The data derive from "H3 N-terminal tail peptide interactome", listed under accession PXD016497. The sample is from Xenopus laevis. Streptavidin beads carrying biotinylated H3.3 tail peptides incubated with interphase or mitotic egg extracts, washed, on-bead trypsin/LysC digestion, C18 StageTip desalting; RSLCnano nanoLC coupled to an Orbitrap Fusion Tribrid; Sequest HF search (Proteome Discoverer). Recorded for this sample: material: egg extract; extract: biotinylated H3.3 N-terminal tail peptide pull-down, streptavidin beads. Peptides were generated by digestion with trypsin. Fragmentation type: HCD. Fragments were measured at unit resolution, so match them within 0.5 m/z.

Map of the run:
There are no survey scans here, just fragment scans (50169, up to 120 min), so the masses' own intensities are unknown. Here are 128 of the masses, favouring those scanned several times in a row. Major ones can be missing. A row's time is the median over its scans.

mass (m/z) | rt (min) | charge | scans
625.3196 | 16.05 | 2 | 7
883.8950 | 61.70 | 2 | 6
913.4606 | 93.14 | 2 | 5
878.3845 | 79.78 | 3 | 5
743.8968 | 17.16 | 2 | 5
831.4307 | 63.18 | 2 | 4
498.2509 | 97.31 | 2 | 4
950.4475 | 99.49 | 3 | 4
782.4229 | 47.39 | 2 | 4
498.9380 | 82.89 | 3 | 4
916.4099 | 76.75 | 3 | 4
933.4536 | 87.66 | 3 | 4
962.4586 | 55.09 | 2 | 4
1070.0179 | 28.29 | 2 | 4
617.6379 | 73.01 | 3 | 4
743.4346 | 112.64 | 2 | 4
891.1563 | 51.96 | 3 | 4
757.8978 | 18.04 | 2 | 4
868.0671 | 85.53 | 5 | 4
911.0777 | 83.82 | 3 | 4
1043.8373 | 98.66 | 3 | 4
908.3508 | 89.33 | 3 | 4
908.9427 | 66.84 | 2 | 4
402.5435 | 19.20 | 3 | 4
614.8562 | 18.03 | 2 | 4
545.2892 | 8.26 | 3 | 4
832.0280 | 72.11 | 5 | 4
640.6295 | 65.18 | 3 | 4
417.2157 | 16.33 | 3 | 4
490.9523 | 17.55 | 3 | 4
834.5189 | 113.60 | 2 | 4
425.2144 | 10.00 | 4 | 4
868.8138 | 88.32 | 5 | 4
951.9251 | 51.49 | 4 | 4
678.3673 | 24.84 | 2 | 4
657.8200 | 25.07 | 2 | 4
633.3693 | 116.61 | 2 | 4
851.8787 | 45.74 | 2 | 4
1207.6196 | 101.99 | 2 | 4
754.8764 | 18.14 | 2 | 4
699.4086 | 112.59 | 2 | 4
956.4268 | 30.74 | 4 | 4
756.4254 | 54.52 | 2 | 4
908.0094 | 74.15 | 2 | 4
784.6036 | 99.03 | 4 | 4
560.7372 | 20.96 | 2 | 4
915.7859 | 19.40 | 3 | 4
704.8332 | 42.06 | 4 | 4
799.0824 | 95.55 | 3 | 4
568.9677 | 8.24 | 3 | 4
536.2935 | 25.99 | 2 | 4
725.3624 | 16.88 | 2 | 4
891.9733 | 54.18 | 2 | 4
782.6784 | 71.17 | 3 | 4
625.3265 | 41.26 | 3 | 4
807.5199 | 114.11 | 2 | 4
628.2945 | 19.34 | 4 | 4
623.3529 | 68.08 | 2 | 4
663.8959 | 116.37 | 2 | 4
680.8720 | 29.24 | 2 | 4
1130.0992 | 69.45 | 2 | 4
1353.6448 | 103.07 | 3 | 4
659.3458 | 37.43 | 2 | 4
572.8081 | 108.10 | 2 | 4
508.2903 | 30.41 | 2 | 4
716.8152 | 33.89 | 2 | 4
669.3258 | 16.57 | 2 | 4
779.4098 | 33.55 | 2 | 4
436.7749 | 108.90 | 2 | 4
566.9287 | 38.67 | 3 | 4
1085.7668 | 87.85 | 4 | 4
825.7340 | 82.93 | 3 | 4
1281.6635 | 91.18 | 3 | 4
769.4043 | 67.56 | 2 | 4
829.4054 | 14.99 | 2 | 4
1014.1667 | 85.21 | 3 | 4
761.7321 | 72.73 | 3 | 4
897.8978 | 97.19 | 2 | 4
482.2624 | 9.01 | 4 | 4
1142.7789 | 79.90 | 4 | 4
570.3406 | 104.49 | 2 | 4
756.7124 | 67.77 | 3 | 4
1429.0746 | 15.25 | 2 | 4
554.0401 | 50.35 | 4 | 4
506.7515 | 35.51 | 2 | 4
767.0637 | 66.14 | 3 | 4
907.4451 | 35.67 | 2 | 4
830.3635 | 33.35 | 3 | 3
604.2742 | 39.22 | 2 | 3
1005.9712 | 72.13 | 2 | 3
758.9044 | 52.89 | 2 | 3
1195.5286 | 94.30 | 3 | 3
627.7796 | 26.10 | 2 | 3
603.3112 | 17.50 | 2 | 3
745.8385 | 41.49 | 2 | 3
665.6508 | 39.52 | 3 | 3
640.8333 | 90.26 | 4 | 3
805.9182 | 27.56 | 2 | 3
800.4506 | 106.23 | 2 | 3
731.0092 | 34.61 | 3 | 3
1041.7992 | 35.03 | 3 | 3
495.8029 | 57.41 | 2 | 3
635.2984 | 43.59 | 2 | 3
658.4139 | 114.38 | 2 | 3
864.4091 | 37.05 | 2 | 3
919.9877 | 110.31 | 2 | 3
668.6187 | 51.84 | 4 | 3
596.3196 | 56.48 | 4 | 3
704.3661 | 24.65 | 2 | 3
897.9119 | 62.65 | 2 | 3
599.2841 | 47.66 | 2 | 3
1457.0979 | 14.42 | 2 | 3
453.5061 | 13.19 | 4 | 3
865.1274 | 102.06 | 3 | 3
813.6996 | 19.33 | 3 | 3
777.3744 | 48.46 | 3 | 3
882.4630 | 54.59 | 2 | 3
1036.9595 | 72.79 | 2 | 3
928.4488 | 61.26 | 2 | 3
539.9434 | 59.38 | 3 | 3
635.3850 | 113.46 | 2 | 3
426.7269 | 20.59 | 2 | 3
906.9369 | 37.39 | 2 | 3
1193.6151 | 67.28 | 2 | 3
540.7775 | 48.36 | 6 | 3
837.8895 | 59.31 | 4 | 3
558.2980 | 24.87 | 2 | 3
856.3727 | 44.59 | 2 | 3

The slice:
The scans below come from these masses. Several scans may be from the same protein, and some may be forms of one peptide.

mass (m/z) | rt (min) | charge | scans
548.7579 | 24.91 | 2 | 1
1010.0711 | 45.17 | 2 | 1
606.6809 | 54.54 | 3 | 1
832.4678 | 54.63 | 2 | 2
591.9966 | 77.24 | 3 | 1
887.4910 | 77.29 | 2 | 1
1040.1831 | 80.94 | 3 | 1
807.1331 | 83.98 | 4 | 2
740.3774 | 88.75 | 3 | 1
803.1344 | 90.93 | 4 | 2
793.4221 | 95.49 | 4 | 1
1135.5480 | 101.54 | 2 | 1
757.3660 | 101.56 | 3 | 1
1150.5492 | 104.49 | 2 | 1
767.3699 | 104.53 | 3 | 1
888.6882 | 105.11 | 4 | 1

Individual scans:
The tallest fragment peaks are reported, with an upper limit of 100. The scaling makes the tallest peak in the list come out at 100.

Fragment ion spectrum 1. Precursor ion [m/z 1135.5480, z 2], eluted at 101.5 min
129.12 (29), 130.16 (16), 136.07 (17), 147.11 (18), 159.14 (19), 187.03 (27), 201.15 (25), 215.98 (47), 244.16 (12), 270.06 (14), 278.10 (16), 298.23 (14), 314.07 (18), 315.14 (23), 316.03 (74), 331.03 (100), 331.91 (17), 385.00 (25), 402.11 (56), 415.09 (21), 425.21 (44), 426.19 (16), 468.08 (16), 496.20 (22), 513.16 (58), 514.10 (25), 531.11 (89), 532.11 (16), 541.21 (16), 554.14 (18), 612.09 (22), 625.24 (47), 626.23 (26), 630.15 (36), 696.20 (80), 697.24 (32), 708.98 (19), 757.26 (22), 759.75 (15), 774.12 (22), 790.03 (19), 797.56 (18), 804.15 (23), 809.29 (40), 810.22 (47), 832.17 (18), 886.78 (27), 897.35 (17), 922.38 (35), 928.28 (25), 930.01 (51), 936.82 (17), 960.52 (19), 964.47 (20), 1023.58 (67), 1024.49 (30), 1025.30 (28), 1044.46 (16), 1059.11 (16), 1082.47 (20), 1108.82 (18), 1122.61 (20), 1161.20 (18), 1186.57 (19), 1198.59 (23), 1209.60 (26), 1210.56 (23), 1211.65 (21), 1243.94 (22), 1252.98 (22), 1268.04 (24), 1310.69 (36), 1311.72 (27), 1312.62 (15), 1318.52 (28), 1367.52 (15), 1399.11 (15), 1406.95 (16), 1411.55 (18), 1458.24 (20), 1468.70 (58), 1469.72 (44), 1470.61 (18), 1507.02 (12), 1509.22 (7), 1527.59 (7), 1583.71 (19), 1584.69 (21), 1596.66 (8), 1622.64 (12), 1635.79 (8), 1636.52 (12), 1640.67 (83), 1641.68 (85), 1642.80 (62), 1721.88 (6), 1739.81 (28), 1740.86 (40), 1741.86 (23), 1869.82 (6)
Fragment assignments: 147.11 is y_1; 278.10 is y_2; 425.21 is y_3; 554.14 is y_4; 625.24 is y_5; 696.20 is y_6; 809.29 is y_7; 922.38 is y_8; 1023.58 is y_9; 1122.61 is y_10; 1209.60 is y_11; 1310.69 is y_12; 1411.55 is y_13; 1468.70 is y_14; 1583.71 is y_15; 1640.67 is y_16; 1739.81 is y_17; 215.98 is b_2; 331.03 is b_3; 402.11 is b_4; 531.11 is b_5; 630.15 is b_6; 1721.88 is y_17-H2O; 314.07 is b_3-NH3; 385.00 is b_4-NH3; 513.16 is b_5-H2O; 612.09 is b_6-H2O; 426.19 is y_3 isotope; 532.11 is b_5 isotope; 697.24 is y_6 isotope; 1024.49 is y_9 isotope; 1210.56 is y_11 isotope; 1311.72 is y_12 isotope; 1469.72 is y_14 isotope; 1584.69 is y_15 isotope; 1641.68 is y_16 isotope
Peptide: SQDAEVGDGTTSVTLLAAEFMK (99%)
Protein: T-complex protein 1 subunit eta (LOC495278, Q7ZYP8)

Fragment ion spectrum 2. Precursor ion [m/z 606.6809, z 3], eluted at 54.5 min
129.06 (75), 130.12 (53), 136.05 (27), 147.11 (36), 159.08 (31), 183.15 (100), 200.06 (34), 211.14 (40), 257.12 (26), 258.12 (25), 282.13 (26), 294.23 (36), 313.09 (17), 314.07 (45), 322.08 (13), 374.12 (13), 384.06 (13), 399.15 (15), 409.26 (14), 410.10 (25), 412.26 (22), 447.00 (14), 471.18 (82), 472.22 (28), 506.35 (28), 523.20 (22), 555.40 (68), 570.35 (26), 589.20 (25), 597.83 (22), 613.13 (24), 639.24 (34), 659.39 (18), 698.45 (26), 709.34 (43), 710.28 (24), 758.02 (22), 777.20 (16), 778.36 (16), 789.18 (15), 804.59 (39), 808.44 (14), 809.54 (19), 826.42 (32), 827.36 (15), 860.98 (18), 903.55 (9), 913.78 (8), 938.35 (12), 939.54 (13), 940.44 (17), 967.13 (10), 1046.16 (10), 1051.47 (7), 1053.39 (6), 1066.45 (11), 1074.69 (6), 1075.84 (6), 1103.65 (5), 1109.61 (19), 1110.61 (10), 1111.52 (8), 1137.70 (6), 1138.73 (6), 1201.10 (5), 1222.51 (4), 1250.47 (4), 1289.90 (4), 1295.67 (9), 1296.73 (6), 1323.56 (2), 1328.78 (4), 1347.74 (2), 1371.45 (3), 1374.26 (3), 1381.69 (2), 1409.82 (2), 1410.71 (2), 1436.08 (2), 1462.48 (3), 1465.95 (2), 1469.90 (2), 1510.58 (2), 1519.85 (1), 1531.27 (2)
Fragment assignments: 147.11 is y_1; 374.12 is y_3; 471.18 is y_4; 570.35 is y_5; 698.45 is y_6; 826.42 is y_7; 1109.61 is y_9; 555.40 is y_9 2+; 613.13 is y_10 2+; 1295.67 is y_11; 804.59 is y_14 2+; 860.98 is y_15 2+; 211.14 is b_2; 282.13 is b_3; 410.10 is b_4; 523.20 is b_5; 709.34 is b_7; 1347.74 is b_12; 129.06 is y_1-H2O; 257.12 is y_2-H2O; 808.44 is y_7-H2O; 809.54 is y_7-NH3; 183.15 is a_2; 159.08 is W immonium; 472.22 is y_4 isotope; 710.28 is b_7 isotope; 827.36 is y_7 isotope; 1110.61 is y_9 isotope; 1296.73 is y_11 isotope
Peptide: PLAQLADPWQKVPVQK (99%)
Protein: Ribosomal protein S6 kinase (rps6ka3.L, Q9PTN1)

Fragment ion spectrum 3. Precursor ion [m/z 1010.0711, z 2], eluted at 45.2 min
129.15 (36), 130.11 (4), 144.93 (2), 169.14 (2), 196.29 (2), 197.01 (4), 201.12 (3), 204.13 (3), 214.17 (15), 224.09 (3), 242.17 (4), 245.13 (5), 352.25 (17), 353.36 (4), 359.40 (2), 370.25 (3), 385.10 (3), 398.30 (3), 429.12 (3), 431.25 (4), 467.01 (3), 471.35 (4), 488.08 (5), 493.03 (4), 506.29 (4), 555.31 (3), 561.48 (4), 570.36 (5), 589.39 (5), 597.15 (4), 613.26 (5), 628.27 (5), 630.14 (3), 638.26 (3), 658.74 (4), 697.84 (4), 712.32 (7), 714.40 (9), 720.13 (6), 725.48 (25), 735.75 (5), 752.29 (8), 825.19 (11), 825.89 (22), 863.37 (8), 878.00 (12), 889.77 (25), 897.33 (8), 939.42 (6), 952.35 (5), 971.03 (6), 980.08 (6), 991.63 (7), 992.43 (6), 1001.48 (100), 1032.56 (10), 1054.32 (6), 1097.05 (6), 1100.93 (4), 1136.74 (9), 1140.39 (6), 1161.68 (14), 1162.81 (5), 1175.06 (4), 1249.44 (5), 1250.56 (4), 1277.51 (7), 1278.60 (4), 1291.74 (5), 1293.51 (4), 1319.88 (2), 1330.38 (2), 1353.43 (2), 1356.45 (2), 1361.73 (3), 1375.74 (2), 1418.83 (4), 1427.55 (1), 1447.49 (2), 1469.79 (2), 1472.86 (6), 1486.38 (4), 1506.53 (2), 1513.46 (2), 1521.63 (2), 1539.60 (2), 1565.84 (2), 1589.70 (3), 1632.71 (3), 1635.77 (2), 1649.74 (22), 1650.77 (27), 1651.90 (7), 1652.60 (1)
Fragment assignments: 628.27 is y_5; 725.48 is y_6; 1032.56 is y_9; 1161.68 is y_10; 1649.74 is y_14; 825.89 is y_14 2+; 889.77 is y_15 2+; 242.17 is b_2; 370.25 is b_3; 224.09 is b_2-H2O; 352.25 is b_3-H2O; 613.26 is b_5-NH3; 712.32 is b_6-NH3; 214.17 is a_2; 1001.48 is prec-H2O 2+; 1162.81 is y_10 isotope; 1650.77 is y_14 isotope
Peptide: QLKPYVEEGLHPQVIIR (99%)
Protein: T-complex protein 1 subunit eta (LOC495278, Q7ZYP8)

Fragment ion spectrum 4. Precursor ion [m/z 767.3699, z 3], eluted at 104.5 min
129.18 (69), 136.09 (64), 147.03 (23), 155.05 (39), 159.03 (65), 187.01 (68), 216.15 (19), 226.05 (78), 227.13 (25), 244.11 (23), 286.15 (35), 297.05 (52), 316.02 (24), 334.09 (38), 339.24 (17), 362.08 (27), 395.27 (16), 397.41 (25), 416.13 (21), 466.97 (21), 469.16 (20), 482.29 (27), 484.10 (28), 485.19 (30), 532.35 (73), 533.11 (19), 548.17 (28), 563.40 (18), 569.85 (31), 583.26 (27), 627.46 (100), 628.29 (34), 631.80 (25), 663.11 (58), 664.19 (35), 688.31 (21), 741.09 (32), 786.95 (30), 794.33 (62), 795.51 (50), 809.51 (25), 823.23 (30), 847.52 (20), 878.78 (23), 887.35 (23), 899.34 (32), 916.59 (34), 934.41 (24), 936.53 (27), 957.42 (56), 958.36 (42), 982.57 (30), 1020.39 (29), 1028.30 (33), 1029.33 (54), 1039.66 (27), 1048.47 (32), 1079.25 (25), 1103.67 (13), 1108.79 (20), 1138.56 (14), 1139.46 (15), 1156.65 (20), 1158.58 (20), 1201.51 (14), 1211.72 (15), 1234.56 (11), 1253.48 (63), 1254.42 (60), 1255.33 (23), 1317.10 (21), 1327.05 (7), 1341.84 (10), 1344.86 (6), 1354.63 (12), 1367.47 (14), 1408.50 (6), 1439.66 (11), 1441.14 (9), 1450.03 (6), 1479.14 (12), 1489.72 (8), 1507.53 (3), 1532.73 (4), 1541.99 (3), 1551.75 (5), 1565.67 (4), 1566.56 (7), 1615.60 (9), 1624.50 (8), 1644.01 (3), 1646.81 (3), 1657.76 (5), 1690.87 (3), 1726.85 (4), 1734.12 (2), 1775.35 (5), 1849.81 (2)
Fragment assignments: 147.03 is y_1; 362.08 is y_3; 532.35 is y_5; 794.33 is y_7; 957.42 is y_8; 1028.30 is y_9; 1253.48 is y_12; 627.46 is y_12 2+; 187.01 is b_2; 244.11 is b_3; 934.41 is b_9; 1201.51 is b_12; 1139.46 is y_11-NH3; 226.05 is b_3-H2O; 484.10 is b_5-H2O; 583.26 is b_6-H2O; 159.03 is a_2; 216.15 is a_3; 663.11 is y_6 or b_14-H2O 2+; 1020.39 is y_19-NH3 2+ or y_19-H2O 2+; 1029.33 is y_19 2+ or b_10-H2O; 136.09 is Y immonium; 958.36 is y_8 isotope; 1254.42 is y_12 isotope
Peptide: SVGEEVGEFLPGAAYMMGLNTK (99%)
Protein: Vitellogenin B1 (vtg b1, Q7SZF6)

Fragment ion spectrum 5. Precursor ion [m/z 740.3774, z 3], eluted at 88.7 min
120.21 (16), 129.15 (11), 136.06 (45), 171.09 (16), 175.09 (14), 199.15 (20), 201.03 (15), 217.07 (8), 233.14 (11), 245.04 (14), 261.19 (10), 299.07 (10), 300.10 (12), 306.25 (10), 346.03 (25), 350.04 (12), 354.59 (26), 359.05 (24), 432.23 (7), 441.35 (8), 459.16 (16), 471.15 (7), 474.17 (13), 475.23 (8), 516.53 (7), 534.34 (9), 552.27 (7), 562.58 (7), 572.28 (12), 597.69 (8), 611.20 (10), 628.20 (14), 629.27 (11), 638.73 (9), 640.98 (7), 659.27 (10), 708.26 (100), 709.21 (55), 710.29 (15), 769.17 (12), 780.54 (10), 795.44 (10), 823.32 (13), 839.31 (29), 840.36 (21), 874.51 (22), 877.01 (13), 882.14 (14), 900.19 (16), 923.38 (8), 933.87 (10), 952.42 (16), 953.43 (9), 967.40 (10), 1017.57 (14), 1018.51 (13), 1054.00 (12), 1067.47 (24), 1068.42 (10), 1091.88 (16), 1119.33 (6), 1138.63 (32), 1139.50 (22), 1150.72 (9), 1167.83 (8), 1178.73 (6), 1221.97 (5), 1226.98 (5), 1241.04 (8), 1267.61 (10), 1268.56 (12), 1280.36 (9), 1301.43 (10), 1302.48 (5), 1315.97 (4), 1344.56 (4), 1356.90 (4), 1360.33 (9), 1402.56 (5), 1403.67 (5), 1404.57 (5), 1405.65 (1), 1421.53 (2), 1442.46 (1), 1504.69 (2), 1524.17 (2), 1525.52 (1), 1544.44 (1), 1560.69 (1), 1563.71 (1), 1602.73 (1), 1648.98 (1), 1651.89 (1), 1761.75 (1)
Fragment assignments: 175.09 is y_1; 359.05 is y_3; 474.17 is y_4; 611.20 is y_5; 306.25 is y_5 2+; 708.26 is y_6; 354.59 is y_6 2+; 839.31 is y_7; 952.42 is y_8; 1067.47 is y_9; 534.34 is y_9 2+; 1138.63 is y_10; 1301.43 is y_11; 1402.56 is y_12; 1560.69 is y_14; 199.15 is b_2; 346.03 is b_3; 459.16 is b_4; 572.28 is b_5; 659.27 is b_6; 1267.61 is b_12; 136.06 is Y immonium; 709.21 is y_6 isotope; 953.43 is y_8 isotope; 1068.42 is y_9 isotope; 1139.50 is y_10 isotope; 1302.48 is y_11 isotope
Peptide: TPFLLSGTTYADLMPHDLAR (99%)
Protein: Trifunctional enzyme subunit beta, mitochondrial (XELAEV_18028316mg, A0A974HKZ7)

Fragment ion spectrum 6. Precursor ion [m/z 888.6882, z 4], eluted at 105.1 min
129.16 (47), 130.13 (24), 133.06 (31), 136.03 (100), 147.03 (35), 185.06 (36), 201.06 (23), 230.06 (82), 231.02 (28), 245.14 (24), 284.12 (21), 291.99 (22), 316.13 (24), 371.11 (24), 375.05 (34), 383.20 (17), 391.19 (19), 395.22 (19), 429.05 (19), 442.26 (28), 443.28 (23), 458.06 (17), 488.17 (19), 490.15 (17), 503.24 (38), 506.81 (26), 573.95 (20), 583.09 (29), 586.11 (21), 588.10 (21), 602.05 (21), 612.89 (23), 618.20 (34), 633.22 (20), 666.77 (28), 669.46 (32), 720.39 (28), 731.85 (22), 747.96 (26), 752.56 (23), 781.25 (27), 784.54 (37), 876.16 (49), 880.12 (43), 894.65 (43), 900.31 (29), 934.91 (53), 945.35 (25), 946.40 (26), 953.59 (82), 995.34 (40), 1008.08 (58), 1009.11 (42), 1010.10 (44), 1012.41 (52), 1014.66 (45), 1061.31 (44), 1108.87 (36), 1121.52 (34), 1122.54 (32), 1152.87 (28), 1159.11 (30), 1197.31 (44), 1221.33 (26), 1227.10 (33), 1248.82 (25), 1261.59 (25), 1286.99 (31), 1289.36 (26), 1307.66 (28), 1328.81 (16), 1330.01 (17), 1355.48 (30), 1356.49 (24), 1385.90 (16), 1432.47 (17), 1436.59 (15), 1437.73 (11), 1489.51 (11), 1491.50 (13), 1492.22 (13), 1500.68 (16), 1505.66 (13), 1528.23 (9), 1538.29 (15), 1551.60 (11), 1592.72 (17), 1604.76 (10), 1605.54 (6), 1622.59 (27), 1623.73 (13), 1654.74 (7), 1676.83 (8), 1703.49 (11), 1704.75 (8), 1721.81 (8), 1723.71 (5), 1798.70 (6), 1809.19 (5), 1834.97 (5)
Fragment assignments: 147.03 is y_1; 375.05 is y_3; 503.24 is y_4; 618.20 is y_5; 781.25 is y_6; 391.19 is y_6 2+; 894.65 is y_7; 1121.52 is y_9; 1307.66 is y_10; 1436.59 is y_11; 1622.59 is y_13; 1721.81 is y_14; 1834.97 is y_15; 953.59 is y_16 2+; 1221.33 is y_20 2+; 230.06 is b_2; 784.54 is b_7; 1012.41 is b_9; 506.81 is b_9 2+; 1355.48 is b_12; 1330.01 is b_23 2+; 1385.90 is b_24 2+; 1703.49 is b_29 2+; 129.16 is y_1-H2O; 245.14 is y_2-NH3; 1604.76 is y_13-H2O; 1704.75 is y_14-NH3; 1261.59 is y_21-H2O 2+; 995.34 is b_9-NH3; 1500.68 is b_13-H2O; 136.03 is Y immonium; 1356.49 is b_12 isotope; 1437.73 is y_11 isotope; 1623.73 is y_13 isotope
Peptide: DNAEVRVNNVEDYQAIVDAEWNILYDKLDK (99%)
Protein: T-complex protein 1 subunit eta (LOC495278, Q7ZYP8)

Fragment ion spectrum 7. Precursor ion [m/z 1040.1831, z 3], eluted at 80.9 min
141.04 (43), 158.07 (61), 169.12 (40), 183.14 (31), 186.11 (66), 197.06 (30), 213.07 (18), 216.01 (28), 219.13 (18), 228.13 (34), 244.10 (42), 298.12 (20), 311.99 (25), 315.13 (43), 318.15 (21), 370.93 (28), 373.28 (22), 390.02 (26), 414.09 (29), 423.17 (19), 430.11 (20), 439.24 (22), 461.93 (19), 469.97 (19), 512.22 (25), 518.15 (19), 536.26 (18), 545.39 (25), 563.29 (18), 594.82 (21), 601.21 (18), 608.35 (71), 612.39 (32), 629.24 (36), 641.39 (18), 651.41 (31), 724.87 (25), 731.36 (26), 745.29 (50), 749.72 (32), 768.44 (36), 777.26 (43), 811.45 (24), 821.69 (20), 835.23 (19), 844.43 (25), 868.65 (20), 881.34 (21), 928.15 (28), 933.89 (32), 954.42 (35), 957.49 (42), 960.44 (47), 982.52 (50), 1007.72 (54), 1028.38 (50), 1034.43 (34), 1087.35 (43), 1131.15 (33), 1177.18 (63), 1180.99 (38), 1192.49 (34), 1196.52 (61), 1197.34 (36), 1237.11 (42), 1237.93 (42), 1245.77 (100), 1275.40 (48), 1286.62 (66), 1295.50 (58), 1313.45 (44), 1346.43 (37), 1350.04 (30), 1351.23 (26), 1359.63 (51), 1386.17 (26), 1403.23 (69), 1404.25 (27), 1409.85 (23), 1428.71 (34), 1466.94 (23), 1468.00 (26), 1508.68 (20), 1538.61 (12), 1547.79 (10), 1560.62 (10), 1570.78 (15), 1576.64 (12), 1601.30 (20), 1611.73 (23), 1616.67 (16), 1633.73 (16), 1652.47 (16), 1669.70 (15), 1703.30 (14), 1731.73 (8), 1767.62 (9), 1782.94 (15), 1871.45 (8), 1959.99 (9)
Fragment assignments: 608.35 is y_6; 745.29 is y_7; 373.28 is y_7 2+; 844.43 is y_8; 957.49 is y_9; 1570.78 is y_14; 1669.70 is y_15; 835.23 is y_15 2+; 1782.94 is y_16; 960.44 is y_17 2+; 1196.52 is y_21 2+; 1245.77 is y_22 2+; 1295.50 is y_23 2+; 1359.63 is y_24 2+; 186.11 is b_2; 315.13 is b_3; 629.24 is b_6; 536.26 is b_10 2+; 318.15 is y_3-NH3; 298.12 is b_3-NH3; 512.22 is b_5-H2O; 158.07 is a_2; 1034.43 is prec-H2O 3+
Peptide: NAESQVVETLQHLVQNNQELVHGESTSK (99%)
Protein: Vitellogenin B1 (vtg b1, Q7SZF6)

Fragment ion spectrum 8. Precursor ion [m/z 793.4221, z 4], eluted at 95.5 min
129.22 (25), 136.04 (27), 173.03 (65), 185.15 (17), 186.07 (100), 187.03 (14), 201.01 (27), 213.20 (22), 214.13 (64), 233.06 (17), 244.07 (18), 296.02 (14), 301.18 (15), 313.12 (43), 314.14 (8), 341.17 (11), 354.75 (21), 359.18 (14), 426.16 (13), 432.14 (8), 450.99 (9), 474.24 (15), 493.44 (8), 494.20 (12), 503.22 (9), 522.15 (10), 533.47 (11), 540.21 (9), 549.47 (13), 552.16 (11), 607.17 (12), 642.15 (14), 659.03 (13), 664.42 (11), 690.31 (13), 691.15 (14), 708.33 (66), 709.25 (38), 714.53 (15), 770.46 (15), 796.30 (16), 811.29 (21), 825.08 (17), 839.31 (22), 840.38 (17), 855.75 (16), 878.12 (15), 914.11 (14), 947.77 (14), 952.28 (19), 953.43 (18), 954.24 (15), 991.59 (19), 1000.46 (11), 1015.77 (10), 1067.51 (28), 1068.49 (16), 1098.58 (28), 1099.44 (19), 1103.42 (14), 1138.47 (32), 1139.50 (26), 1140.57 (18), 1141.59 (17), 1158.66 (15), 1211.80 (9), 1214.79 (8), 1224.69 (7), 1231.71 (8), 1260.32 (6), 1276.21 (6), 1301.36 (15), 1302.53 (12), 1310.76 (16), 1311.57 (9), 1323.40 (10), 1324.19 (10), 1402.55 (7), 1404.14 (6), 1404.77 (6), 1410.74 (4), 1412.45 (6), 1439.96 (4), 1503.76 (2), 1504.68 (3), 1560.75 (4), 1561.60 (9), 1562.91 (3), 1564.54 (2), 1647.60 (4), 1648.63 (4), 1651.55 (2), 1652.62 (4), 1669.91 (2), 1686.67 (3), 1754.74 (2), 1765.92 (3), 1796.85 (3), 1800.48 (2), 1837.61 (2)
Relative to scan 5, this peptide measures about 951.55 Da heavier. Shared peaks include scan 5's y_6, y_6 2+, y_7, y_8, y_9, y_10, y_12 and y_14. Moved by the same mass: scan 5's b_4 to 1410.74 (b_13 here).
Fragment assignments: 359.18 is y_3; 474.24 is y_4; 708.33 is y_6; 354.75 is y_6 2+; 839.31 is y_7; 952.28 is y_8; 1067.51 is y_9; 1138.47 is y_10; 1402.55 is y_12; 1503.76 is y_13; 1560.75 is y_14; 1647.60 is y_15; 214.13 is b_2; 313.12 is b_3; 426.16 is b_4; 796.30 is b_8; 1410.74 is b_13; 341.17 is y_3-H2O; 690.31 is y_6-H2O; 296.02 is b_3-NH3; 186.07 is a_2; 136.04 is Y immonium; 709.25 is y_6 isotope; 1068.49 is y_9 isotope; 1139.50 is y_10 isotope; 1504.68 is y_13 isotope; 1648.63 is y_15 isotope
Peptide: NVVIVDGVRTPFLLSGTTYADLMPHDLAR (99%)
Protein: Trifunctional enzyme subunit beta, mitochondrial (XELAEV_18028316mg, A0A974HKZ7)

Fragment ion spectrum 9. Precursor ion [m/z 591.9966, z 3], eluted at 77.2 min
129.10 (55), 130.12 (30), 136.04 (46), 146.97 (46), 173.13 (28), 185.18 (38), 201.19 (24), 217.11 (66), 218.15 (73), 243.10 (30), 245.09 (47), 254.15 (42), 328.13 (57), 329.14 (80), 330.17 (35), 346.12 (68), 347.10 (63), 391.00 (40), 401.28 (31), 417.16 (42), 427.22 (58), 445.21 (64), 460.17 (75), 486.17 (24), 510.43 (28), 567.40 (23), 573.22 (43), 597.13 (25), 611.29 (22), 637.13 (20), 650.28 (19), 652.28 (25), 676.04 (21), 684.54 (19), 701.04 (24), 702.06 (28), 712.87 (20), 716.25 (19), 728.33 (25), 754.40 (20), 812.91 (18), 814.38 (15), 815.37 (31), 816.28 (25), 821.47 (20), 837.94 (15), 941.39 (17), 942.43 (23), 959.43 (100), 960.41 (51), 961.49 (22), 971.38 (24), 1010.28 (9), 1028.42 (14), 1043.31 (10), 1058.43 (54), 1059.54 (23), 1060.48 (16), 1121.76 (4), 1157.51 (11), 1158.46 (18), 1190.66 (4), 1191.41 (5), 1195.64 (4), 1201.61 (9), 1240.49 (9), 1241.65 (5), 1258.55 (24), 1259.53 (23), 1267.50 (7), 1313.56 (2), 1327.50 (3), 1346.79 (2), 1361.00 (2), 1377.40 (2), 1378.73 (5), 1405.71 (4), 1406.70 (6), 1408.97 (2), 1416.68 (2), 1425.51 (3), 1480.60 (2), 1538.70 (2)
Fragment assignments: 146.97 is y_1; 218.15 is y_2; 347.10 is y_3; 460.17 is y_4; 573.22 is y_5; 1058.43 is y_10; 1157.51 is y_11; 1258.55 is y_12; 1405.71 is y_13; 185.18 is b_4 2+; 716.25 is b_7; 1201.61 is b_12; 814.38 is b_16 2+; 129.10 is y_1-H2O; 942.43 is y_9-NH3; 1538.70 is b_15-H2O; 815.37 is y_7 or b_8; 941.39 is b_10-H2O or y_9-H2O; 959.43 is y_9 or b_10; 1059.54 is y_10 isotope; 1259.53 is y_12 isotope
Peptide: ASIPFTVVGSNQLIEAK (99%)
Protein: Septin-2A (sept2-a, Q9DE33) (or a close relative)

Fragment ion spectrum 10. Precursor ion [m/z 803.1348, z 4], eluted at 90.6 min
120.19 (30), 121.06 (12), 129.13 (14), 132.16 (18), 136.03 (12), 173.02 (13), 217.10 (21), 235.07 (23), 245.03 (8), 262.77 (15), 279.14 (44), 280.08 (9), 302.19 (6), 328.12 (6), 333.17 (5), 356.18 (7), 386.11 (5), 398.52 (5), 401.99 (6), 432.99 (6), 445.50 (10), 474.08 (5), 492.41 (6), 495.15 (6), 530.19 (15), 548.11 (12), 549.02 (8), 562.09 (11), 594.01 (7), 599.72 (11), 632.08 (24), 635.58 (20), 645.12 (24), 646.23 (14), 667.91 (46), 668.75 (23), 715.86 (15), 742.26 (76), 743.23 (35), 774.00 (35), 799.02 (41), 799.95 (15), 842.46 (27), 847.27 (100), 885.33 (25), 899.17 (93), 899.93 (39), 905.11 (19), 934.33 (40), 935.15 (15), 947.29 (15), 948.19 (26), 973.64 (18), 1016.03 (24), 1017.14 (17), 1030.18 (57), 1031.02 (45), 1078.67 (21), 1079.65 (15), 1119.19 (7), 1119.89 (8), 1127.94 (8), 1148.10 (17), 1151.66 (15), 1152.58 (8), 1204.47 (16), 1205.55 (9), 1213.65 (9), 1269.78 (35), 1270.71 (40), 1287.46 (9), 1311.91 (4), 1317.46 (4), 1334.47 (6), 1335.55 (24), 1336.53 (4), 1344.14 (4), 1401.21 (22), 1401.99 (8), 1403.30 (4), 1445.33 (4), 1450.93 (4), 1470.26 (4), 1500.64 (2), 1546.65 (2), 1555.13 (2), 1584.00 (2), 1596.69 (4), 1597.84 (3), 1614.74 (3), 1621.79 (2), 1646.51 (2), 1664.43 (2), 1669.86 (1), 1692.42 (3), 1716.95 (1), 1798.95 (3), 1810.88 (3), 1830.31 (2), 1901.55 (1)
Fragment assignments: 279.14 is y_2; 1401.21 is y_12; 262.77 is b_2; 774.00 is b_7; 1596.69 is b_15; 847.27 is b_16 2+; 905.11 is b_17 2+; 973.64 is b_18 2+; 1030.18 is b_19 2+; 1078.67 is b_20 2+; 1204.47 is b_23 2+; 934.33 is b_26 3+; 136.03 is Y immonium; 1597.84 is b_15 isotope
Peptide: FDPFGPIGSGRPRPDPDHLPPPGYDDMFL (90%)
Protein: Proteasome inhibitor PI31 subunit (psmf1.L, Q5XGW2)

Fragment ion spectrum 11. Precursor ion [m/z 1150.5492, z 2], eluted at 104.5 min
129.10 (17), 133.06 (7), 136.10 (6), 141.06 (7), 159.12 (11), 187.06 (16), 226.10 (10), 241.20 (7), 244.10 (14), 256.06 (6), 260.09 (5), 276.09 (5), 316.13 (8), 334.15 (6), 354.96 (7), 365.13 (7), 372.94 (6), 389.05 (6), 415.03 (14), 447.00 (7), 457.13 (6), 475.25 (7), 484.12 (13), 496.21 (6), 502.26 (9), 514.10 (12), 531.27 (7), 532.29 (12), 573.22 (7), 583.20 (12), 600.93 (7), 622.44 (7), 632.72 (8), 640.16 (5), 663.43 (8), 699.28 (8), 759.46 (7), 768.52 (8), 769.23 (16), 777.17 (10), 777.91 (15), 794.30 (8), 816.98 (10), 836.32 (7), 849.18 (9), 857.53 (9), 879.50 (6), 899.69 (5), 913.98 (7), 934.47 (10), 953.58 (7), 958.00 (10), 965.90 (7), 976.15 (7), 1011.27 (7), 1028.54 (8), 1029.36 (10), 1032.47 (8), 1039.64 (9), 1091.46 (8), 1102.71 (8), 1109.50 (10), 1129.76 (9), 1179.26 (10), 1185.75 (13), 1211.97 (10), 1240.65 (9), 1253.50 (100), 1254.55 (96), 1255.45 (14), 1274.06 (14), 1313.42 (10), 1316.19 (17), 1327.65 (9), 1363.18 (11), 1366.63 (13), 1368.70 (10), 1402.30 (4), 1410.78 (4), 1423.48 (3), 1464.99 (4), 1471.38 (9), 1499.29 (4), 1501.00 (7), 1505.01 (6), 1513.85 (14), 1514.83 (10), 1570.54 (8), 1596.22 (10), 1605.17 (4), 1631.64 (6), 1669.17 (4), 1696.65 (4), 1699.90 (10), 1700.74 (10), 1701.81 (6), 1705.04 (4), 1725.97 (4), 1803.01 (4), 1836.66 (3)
Same neutral mass as scan 4, at another charge and at about the same time. Shared peaks include scan 4's b_2, b_3, b_9, y_5, y_7, y_9 and y_12.
Fragment assignments: 475.25 is y_4; 532.29 is y_5; 663.43 is y_6; 794.30 is y_7; 1028.54 is y_9; 1253.50 is y_12; 1366.63 is y_13; 1513.85 is y_14; 1699.90 is y_16; 187.06 is b_2; 244.10 is b_3; 502.26 is b_5; 934.47 is b_9; 129.10 is y_1-H2O; 226.10 is b_3-H2O; 484.12 is b_5-H2O; 583.20 is b_6-H2O; 640.16 is b_7-H2O; 769.23 is b_8-H2O; 1029.36 is b_10-H2O; 159.12 is a_2; 573.22 is a_6; 759.46 is a_8; 136.10 is Y immonium; 1254.55 is y_12 isotope; 1514.83 is y_14 isotope; 1700.74 is y_16 isotope
Peptide: SVGEEVGEFLPGAAYMMGLNTK (99%)
Protein: Vitellogenin B1 (vtg b1, Q7SZF6)

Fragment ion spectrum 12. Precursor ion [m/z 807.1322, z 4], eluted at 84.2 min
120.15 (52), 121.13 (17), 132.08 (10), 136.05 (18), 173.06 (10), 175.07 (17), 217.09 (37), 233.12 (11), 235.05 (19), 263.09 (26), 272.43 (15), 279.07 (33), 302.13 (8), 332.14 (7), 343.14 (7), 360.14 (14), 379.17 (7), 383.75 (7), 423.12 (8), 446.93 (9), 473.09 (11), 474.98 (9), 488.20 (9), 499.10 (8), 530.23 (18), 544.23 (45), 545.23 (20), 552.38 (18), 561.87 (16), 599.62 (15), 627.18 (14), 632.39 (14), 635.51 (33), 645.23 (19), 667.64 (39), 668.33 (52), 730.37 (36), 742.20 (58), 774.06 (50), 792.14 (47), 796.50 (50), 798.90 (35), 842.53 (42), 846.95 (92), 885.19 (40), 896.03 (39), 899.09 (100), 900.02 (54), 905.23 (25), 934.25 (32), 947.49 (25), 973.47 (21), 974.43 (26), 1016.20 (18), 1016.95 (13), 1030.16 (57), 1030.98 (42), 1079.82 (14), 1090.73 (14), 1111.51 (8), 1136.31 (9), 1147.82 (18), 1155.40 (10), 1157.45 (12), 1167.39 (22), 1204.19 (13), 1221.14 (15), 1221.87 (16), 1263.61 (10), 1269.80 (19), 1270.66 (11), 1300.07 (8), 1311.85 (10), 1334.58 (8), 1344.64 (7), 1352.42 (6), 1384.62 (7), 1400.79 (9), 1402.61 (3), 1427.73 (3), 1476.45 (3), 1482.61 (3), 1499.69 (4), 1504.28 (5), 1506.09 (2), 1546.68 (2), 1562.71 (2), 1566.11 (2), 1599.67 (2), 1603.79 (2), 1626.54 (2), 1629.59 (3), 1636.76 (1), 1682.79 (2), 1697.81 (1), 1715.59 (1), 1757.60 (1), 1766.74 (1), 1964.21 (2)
Against scan 10, the neutral mass is about 15.99 Da heavier. Shared peaks include that scan's b_2, b_7, b_17 2+, b_19 2+, b_23 2+, b_26 3+ and y_2.
Fragment assignments: 132.08 is y_1; 279.07 is y_2; 1167.39 is y_10; 1629.59 is y_14; 1482.61 is y_27 2+; 263.09 is b_2; 360.14 is b_3; 774.06 is b_7; 488.20 is b_10 2+; 1384.62 is b_13; 798.90 is b_15 2+; 905.23 is b_17 2+; 1030.16 is b_19 2+; 1204.19 is b_23 2+; 1400.79 is b_26 2+; 934.25 is b_26 3+; 343.14 is b_3-NH3; 235.05 is a_2; 332.14 is a_3; 896.03 is b_25 3+ or b_17-H2O 2+; 973.47 is b_18 2+ or y_8; 1334.58 is b_25-NH3 2+ or b_25-H2O 2+; 120.15 is F immonium; 136.05 is Y immonium
Peptide: FDPFGPIGSGRPRPDPDHLPPPGYDDM(ox)FL (98%)
Protein: Proteasome inhibitor PI31 subunit (psmf1.L, Q5XGW2)

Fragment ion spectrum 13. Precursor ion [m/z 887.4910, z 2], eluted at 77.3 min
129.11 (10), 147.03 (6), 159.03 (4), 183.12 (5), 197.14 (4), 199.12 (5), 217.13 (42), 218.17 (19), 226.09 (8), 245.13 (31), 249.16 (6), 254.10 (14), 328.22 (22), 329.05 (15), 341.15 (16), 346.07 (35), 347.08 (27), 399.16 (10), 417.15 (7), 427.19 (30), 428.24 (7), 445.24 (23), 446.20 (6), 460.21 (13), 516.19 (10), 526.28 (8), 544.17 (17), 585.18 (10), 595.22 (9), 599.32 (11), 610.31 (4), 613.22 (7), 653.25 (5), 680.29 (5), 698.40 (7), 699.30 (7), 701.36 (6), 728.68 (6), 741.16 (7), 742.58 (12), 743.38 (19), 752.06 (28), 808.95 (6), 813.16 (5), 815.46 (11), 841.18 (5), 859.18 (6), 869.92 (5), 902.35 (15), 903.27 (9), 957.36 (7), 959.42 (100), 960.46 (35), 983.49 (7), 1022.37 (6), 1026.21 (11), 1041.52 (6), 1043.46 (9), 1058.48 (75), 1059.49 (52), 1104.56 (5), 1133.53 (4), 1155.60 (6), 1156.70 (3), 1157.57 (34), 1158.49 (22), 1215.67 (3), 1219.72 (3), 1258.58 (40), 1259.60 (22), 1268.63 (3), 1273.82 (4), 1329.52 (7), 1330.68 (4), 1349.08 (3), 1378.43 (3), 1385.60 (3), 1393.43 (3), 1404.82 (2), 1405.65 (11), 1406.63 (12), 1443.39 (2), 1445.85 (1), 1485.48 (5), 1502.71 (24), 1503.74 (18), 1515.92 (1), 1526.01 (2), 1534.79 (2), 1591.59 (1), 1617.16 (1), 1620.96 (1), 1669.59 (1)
Same neutral mass as scan 9, in a different charge state and at about the same time. Recurring here: scan 9's y_1, y_3, y_4, y_10, y_11, y_12 and y_13.
Fragment assignments: 147.03 is y_1; 347.08 is y_3; 460.21 is y_4; 701.36 is y_6; 902.35 is y_8; 959.42 is y_9; 1058.48 is y_10; 1157.57 is y_11; 1258.58 is y_12; 1405.65 is y_13; 1502.71 is y_14; 752.06 is y_14 2+; 159.03 is b_2; 516.19 is b_5; 1041.52 is y_10-NH3; 254.10 is b_3-H2O; 599.32 is b_6-H2O; 698.40 is b_7-H2O; 341.15 is a_4; 815.46 is y_7 or b_8; 903.27 is y_8 isotope; 960.46 is y_9 isotope; 1059.49 is y_10 isotope; 1158.49 is y_11 isotope; 1259.60 is y_12 isotope; 1503.74 is y_14 isotope
Peptide: ASIPFTVVGSNQLIEAK (99%)
Protein: Septin-2A (sept2-a, Q9DE33) (or a close relative)

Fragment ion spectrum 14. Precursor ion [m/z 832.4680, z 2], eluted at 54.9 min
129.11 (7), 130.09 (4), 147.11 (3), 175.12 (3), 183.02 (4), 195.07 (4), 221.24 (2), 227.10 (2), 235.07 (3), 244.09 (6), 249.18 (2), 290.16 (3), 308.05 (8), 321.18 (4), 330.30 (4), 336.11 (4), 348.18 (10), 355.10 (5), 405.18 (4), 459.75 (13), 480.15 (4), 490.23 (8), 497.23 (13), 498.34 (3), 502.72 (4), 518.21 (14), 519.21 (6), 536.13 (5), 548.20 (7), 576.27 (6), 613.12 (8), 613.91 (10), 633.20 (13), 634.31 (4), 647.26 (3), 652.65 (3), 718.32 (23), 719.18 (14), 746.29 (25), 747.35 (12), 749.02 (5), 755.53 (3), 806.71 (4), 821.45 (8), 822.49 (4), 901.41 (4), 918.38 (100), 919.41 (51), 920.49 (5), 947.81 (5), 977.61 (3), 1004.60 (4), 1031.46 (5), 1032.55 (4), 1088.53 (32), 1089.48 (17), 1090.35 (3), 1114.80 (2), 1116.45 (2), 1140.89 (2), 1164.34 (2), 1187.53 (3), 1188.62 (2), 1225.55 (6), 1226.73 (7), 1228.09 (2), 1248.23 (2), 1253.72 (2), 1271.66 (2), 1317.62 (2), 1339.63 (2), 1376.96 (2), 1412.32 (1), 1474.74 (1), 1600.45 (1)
Fragment assignments: 175.12 is y_1; 497.23 is y_5; 821.45 is y_9; 918.38 is y_10; 459.75 is y_10 2+; 1031.46 is y_11; 1088.53 is y_12; 1225.55 is y_13; 613.12 is y_13 2+; 576.27 is b_5; 633.20 is b_6; 746.29 is b_7; 480.15 is y_5-NH3; 901.41 is y_10-NH3; 308.05 is b_3-H2O; 548.20 is a_5; 718.32 is a_7 or y_15 2+; 498.34 is y_5 isotope; 634.31 is b_6 isotope; 747.35 is b_7 isotope; 822.49 is y_9 isotope; 919.41 is y_10 isotope; 1032.55 is y_11 isotope; 1089.48 is y_12 isotope
Peptide: IDPLHGLPPGAVPPGAR (99%)
Protein: Proteasome inhibitor PI31 subunit (psmf1.L, Q5XGW2)

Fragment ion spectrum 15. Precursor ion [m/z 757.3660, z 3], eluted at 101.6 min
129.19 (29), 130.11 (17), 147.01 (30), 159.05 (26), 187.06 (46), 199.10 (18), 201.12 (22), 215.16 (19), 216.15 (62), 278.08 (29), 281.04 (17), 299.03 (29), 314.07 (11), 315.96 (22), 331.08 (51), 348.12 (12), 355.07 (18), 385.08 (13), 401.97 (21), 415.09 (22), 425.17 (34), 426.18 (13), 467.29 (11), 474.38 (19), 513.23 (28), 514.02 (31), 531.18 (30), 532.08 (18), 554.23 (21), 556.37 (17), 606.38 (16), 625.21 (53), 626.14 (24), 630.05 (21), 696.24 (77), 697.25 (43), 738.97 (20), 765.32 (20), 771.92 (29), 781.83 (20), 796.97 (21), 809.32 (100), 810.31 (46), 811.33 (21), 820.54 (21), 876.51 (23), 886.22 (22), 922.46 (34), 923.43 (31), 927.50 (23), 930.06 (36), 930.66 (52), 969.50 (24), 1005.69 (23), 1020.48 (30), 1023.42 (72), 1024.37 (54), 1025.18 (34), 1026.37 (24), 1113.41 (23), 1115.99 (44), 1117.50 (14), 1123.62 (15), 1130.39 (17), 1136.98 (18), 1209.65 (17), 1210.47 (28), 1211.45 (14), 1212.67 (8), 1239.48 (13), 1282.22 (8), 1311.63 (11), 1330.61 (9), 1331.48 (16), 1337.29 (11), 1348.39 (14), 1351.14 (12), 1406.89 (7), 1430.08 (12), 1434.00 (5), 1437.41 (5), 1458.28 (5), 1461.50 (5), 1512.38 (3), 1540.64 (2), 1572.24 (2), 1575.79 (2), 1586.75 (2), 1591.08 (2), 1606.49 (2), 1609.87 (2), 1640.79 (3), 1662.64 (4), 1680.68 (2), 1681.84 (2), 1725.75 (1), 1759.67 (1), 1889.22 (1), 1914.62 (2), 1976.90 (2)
The same neutral mass as scan 1, in a different charge state and at about the same time. The peaks in common include scan 1's y_4, y_5, y_6, y_7, y_8, y_9, y_11 and y_16.
Fragment assignments: 147.01 is y_1; 278.08 is y_2; 425.17 is y_3; 554.23 is y_4; 625.21 is y_5; 696.24 is y_6; 809.32 is y_7; 922.46 is y_8; 1023.42 is y_9; 1209.65 is y_11; 1640.79 is y_16; 216.15 is b_2; 331.08 is b_3; 531.18 is b_5; 1348.39 is b_14; 1461.50 is b_15; 199.10 is b_2-NH3; 314.07 is b_3-NH3; 385.08 is b_4-NH3; 1130.39 is b_12-H2O; 1331.48 is b_14-NH3; 426.18 is y_3 isotope; 626.14 is y_5 isotope; 697.25 is y_6 isotope; 810.31 is y_7 isotope; 1024.37 is y_9 isotope
Peptide: SQDAEVGDGTTSVTLLAAEFMK (99%)
Protein: T-complex protein 1 subunit eta (LOC495278, Q7ZYP8)

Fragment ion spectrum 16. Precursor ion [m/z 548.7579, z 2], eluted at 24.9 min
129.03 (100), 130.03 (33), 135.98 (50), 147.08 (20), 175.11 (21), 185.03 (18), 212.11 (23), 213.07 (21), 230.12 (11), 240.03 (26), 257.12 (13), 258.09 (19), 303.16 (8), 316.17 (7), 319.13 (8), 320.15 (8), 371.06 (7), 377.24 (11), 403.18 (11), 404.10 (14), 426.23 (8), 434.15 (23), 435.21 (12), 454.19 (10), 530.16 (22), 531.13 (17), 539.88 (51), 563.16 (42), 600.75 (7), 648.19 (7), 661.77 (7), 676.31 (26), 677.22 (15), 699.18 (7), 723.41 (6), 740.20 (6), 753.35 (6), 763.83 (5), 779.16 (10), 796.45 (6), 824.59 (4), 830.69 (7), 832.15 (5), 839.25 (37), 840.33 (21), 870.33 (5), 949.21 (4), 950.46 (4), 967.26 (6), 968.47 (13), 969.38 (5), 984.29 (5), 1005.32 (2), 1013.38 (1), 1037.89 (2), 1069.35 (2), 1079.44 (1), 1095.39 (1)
Fragment assignments: 175.11 is y_1; 303.16 is y_2; 434.15 is y_3; 563.16 is y_4; 676.31 is y_5; 839.25 is y_6; 968.47 is y_7; 258.09 is b_2; 950.46 is y_7-H2O; 240.03 is b_2-H2O; 403.18 is b_3-H2O; 404.10 is b_3-NH3; 230.12 is a_2; 539.88 is prec-H2O 2+; 135.98 is Y immonium; 677.22 is y_5 isotope; 840.33 is y_6 isotope; 969.38 is y_7 isotope
Peptide: QEYLEMQR (99%)
Protein: Hepatocyte growth factor-regulated tyrosine kinase substrate (hgs.L, Q7ZX24)

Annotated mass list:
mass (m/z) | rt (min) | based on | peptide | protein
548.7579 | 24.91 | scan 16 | QEYLEMQR | hgs.L
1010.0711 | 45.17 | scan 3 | QLKPYVEEGLHPQVIIR | T-complex protein 1 subunit eta (Q7ZYP8)
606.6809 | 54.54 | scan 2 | PLAQLADPWQKVPVQK | rps6ka3.L
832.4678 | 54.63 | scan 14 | IDPLHGLPPGAVPPGAR | psmf1.L
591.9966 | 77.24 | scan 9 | ASIPFTVVGSNQLIEAK | sept2-a (or a close relative)
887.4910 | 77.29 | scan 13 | ASIPFTVVGSNQLIEAK | sept2-a (or a close relative)
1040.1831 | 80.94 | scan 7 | NAESQVVETLQHLVQNNQELVHGESTSK | vtg b1
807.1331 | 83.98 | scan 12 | FDPFGPIGSGRPRPDPDHLPPPGYDDM(ox)FL | psmf1.L
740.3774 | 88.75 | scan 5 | TPFLLSGTTYADLMPHDLAR | Trifunctional enzyme subunit beta, mitochondrial (A0A974HKZ7)
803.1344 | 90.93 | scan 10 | FDPFGPIGSGRPRPDPDHLPPPGYDDMFL | psmf1.L
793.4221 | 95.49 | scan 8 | NVVIVDGVRTPFLLSGTTYADLMPHDLAR | Trifunctional enzyme subunit beta, mitochondrial (A0A974HKZ7)
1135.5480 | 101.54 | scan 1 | SQDAEVGDGTTSVTLLAAEFMK | T-complex protein 1 subunit eta (Q7ZYP8)
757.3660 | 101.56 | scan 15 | SQDAEVGDGTTSVTLLAAEFMK | T-complex protein 1 subunit eta (Q7ZYP8)
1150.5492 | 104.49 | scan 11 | SVGEEVGEFLPGAAYMMGLNTK | vtg b1
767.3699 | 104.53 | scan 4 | SVGEEVGEFLPGAAYMMGLNTK | vtg b1
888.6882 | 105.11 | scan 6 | DNAEVRVNNVEDYQAIVDAEWNILYDKLDK | T-complex protein 1 subunit eta (Q7ZYP8)

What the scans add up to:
- Scans 1, 3, 6 and 15: 3 peptides of T-complex protein 1 subunit eta (LOC495278, Q7ZYP8). These scans cover residues 103-141 and 270-299 of its 561 residues.
- Scans 4, 7 and 11: 2 peptides of Vitellogenin B1 (vtg b1, Q7SZF6). These scans cover residues 305-332 and 1450-1471 of its 1817 residues.
- Scans 5 and 8: 2 peptides of Trifunctional enzyme subunit beta, mitochondrial (XELAEV_18028316mg, A0A974HKZ7). These scans cover residues 49-77 of its 470 residues.
- Scans 10, 12 and 14: 2 peptides of Proteasome inhibitor PI31 subunit (psmf1.L, Q5XGW2). These scans cover residues 218-263 of its 263 residues.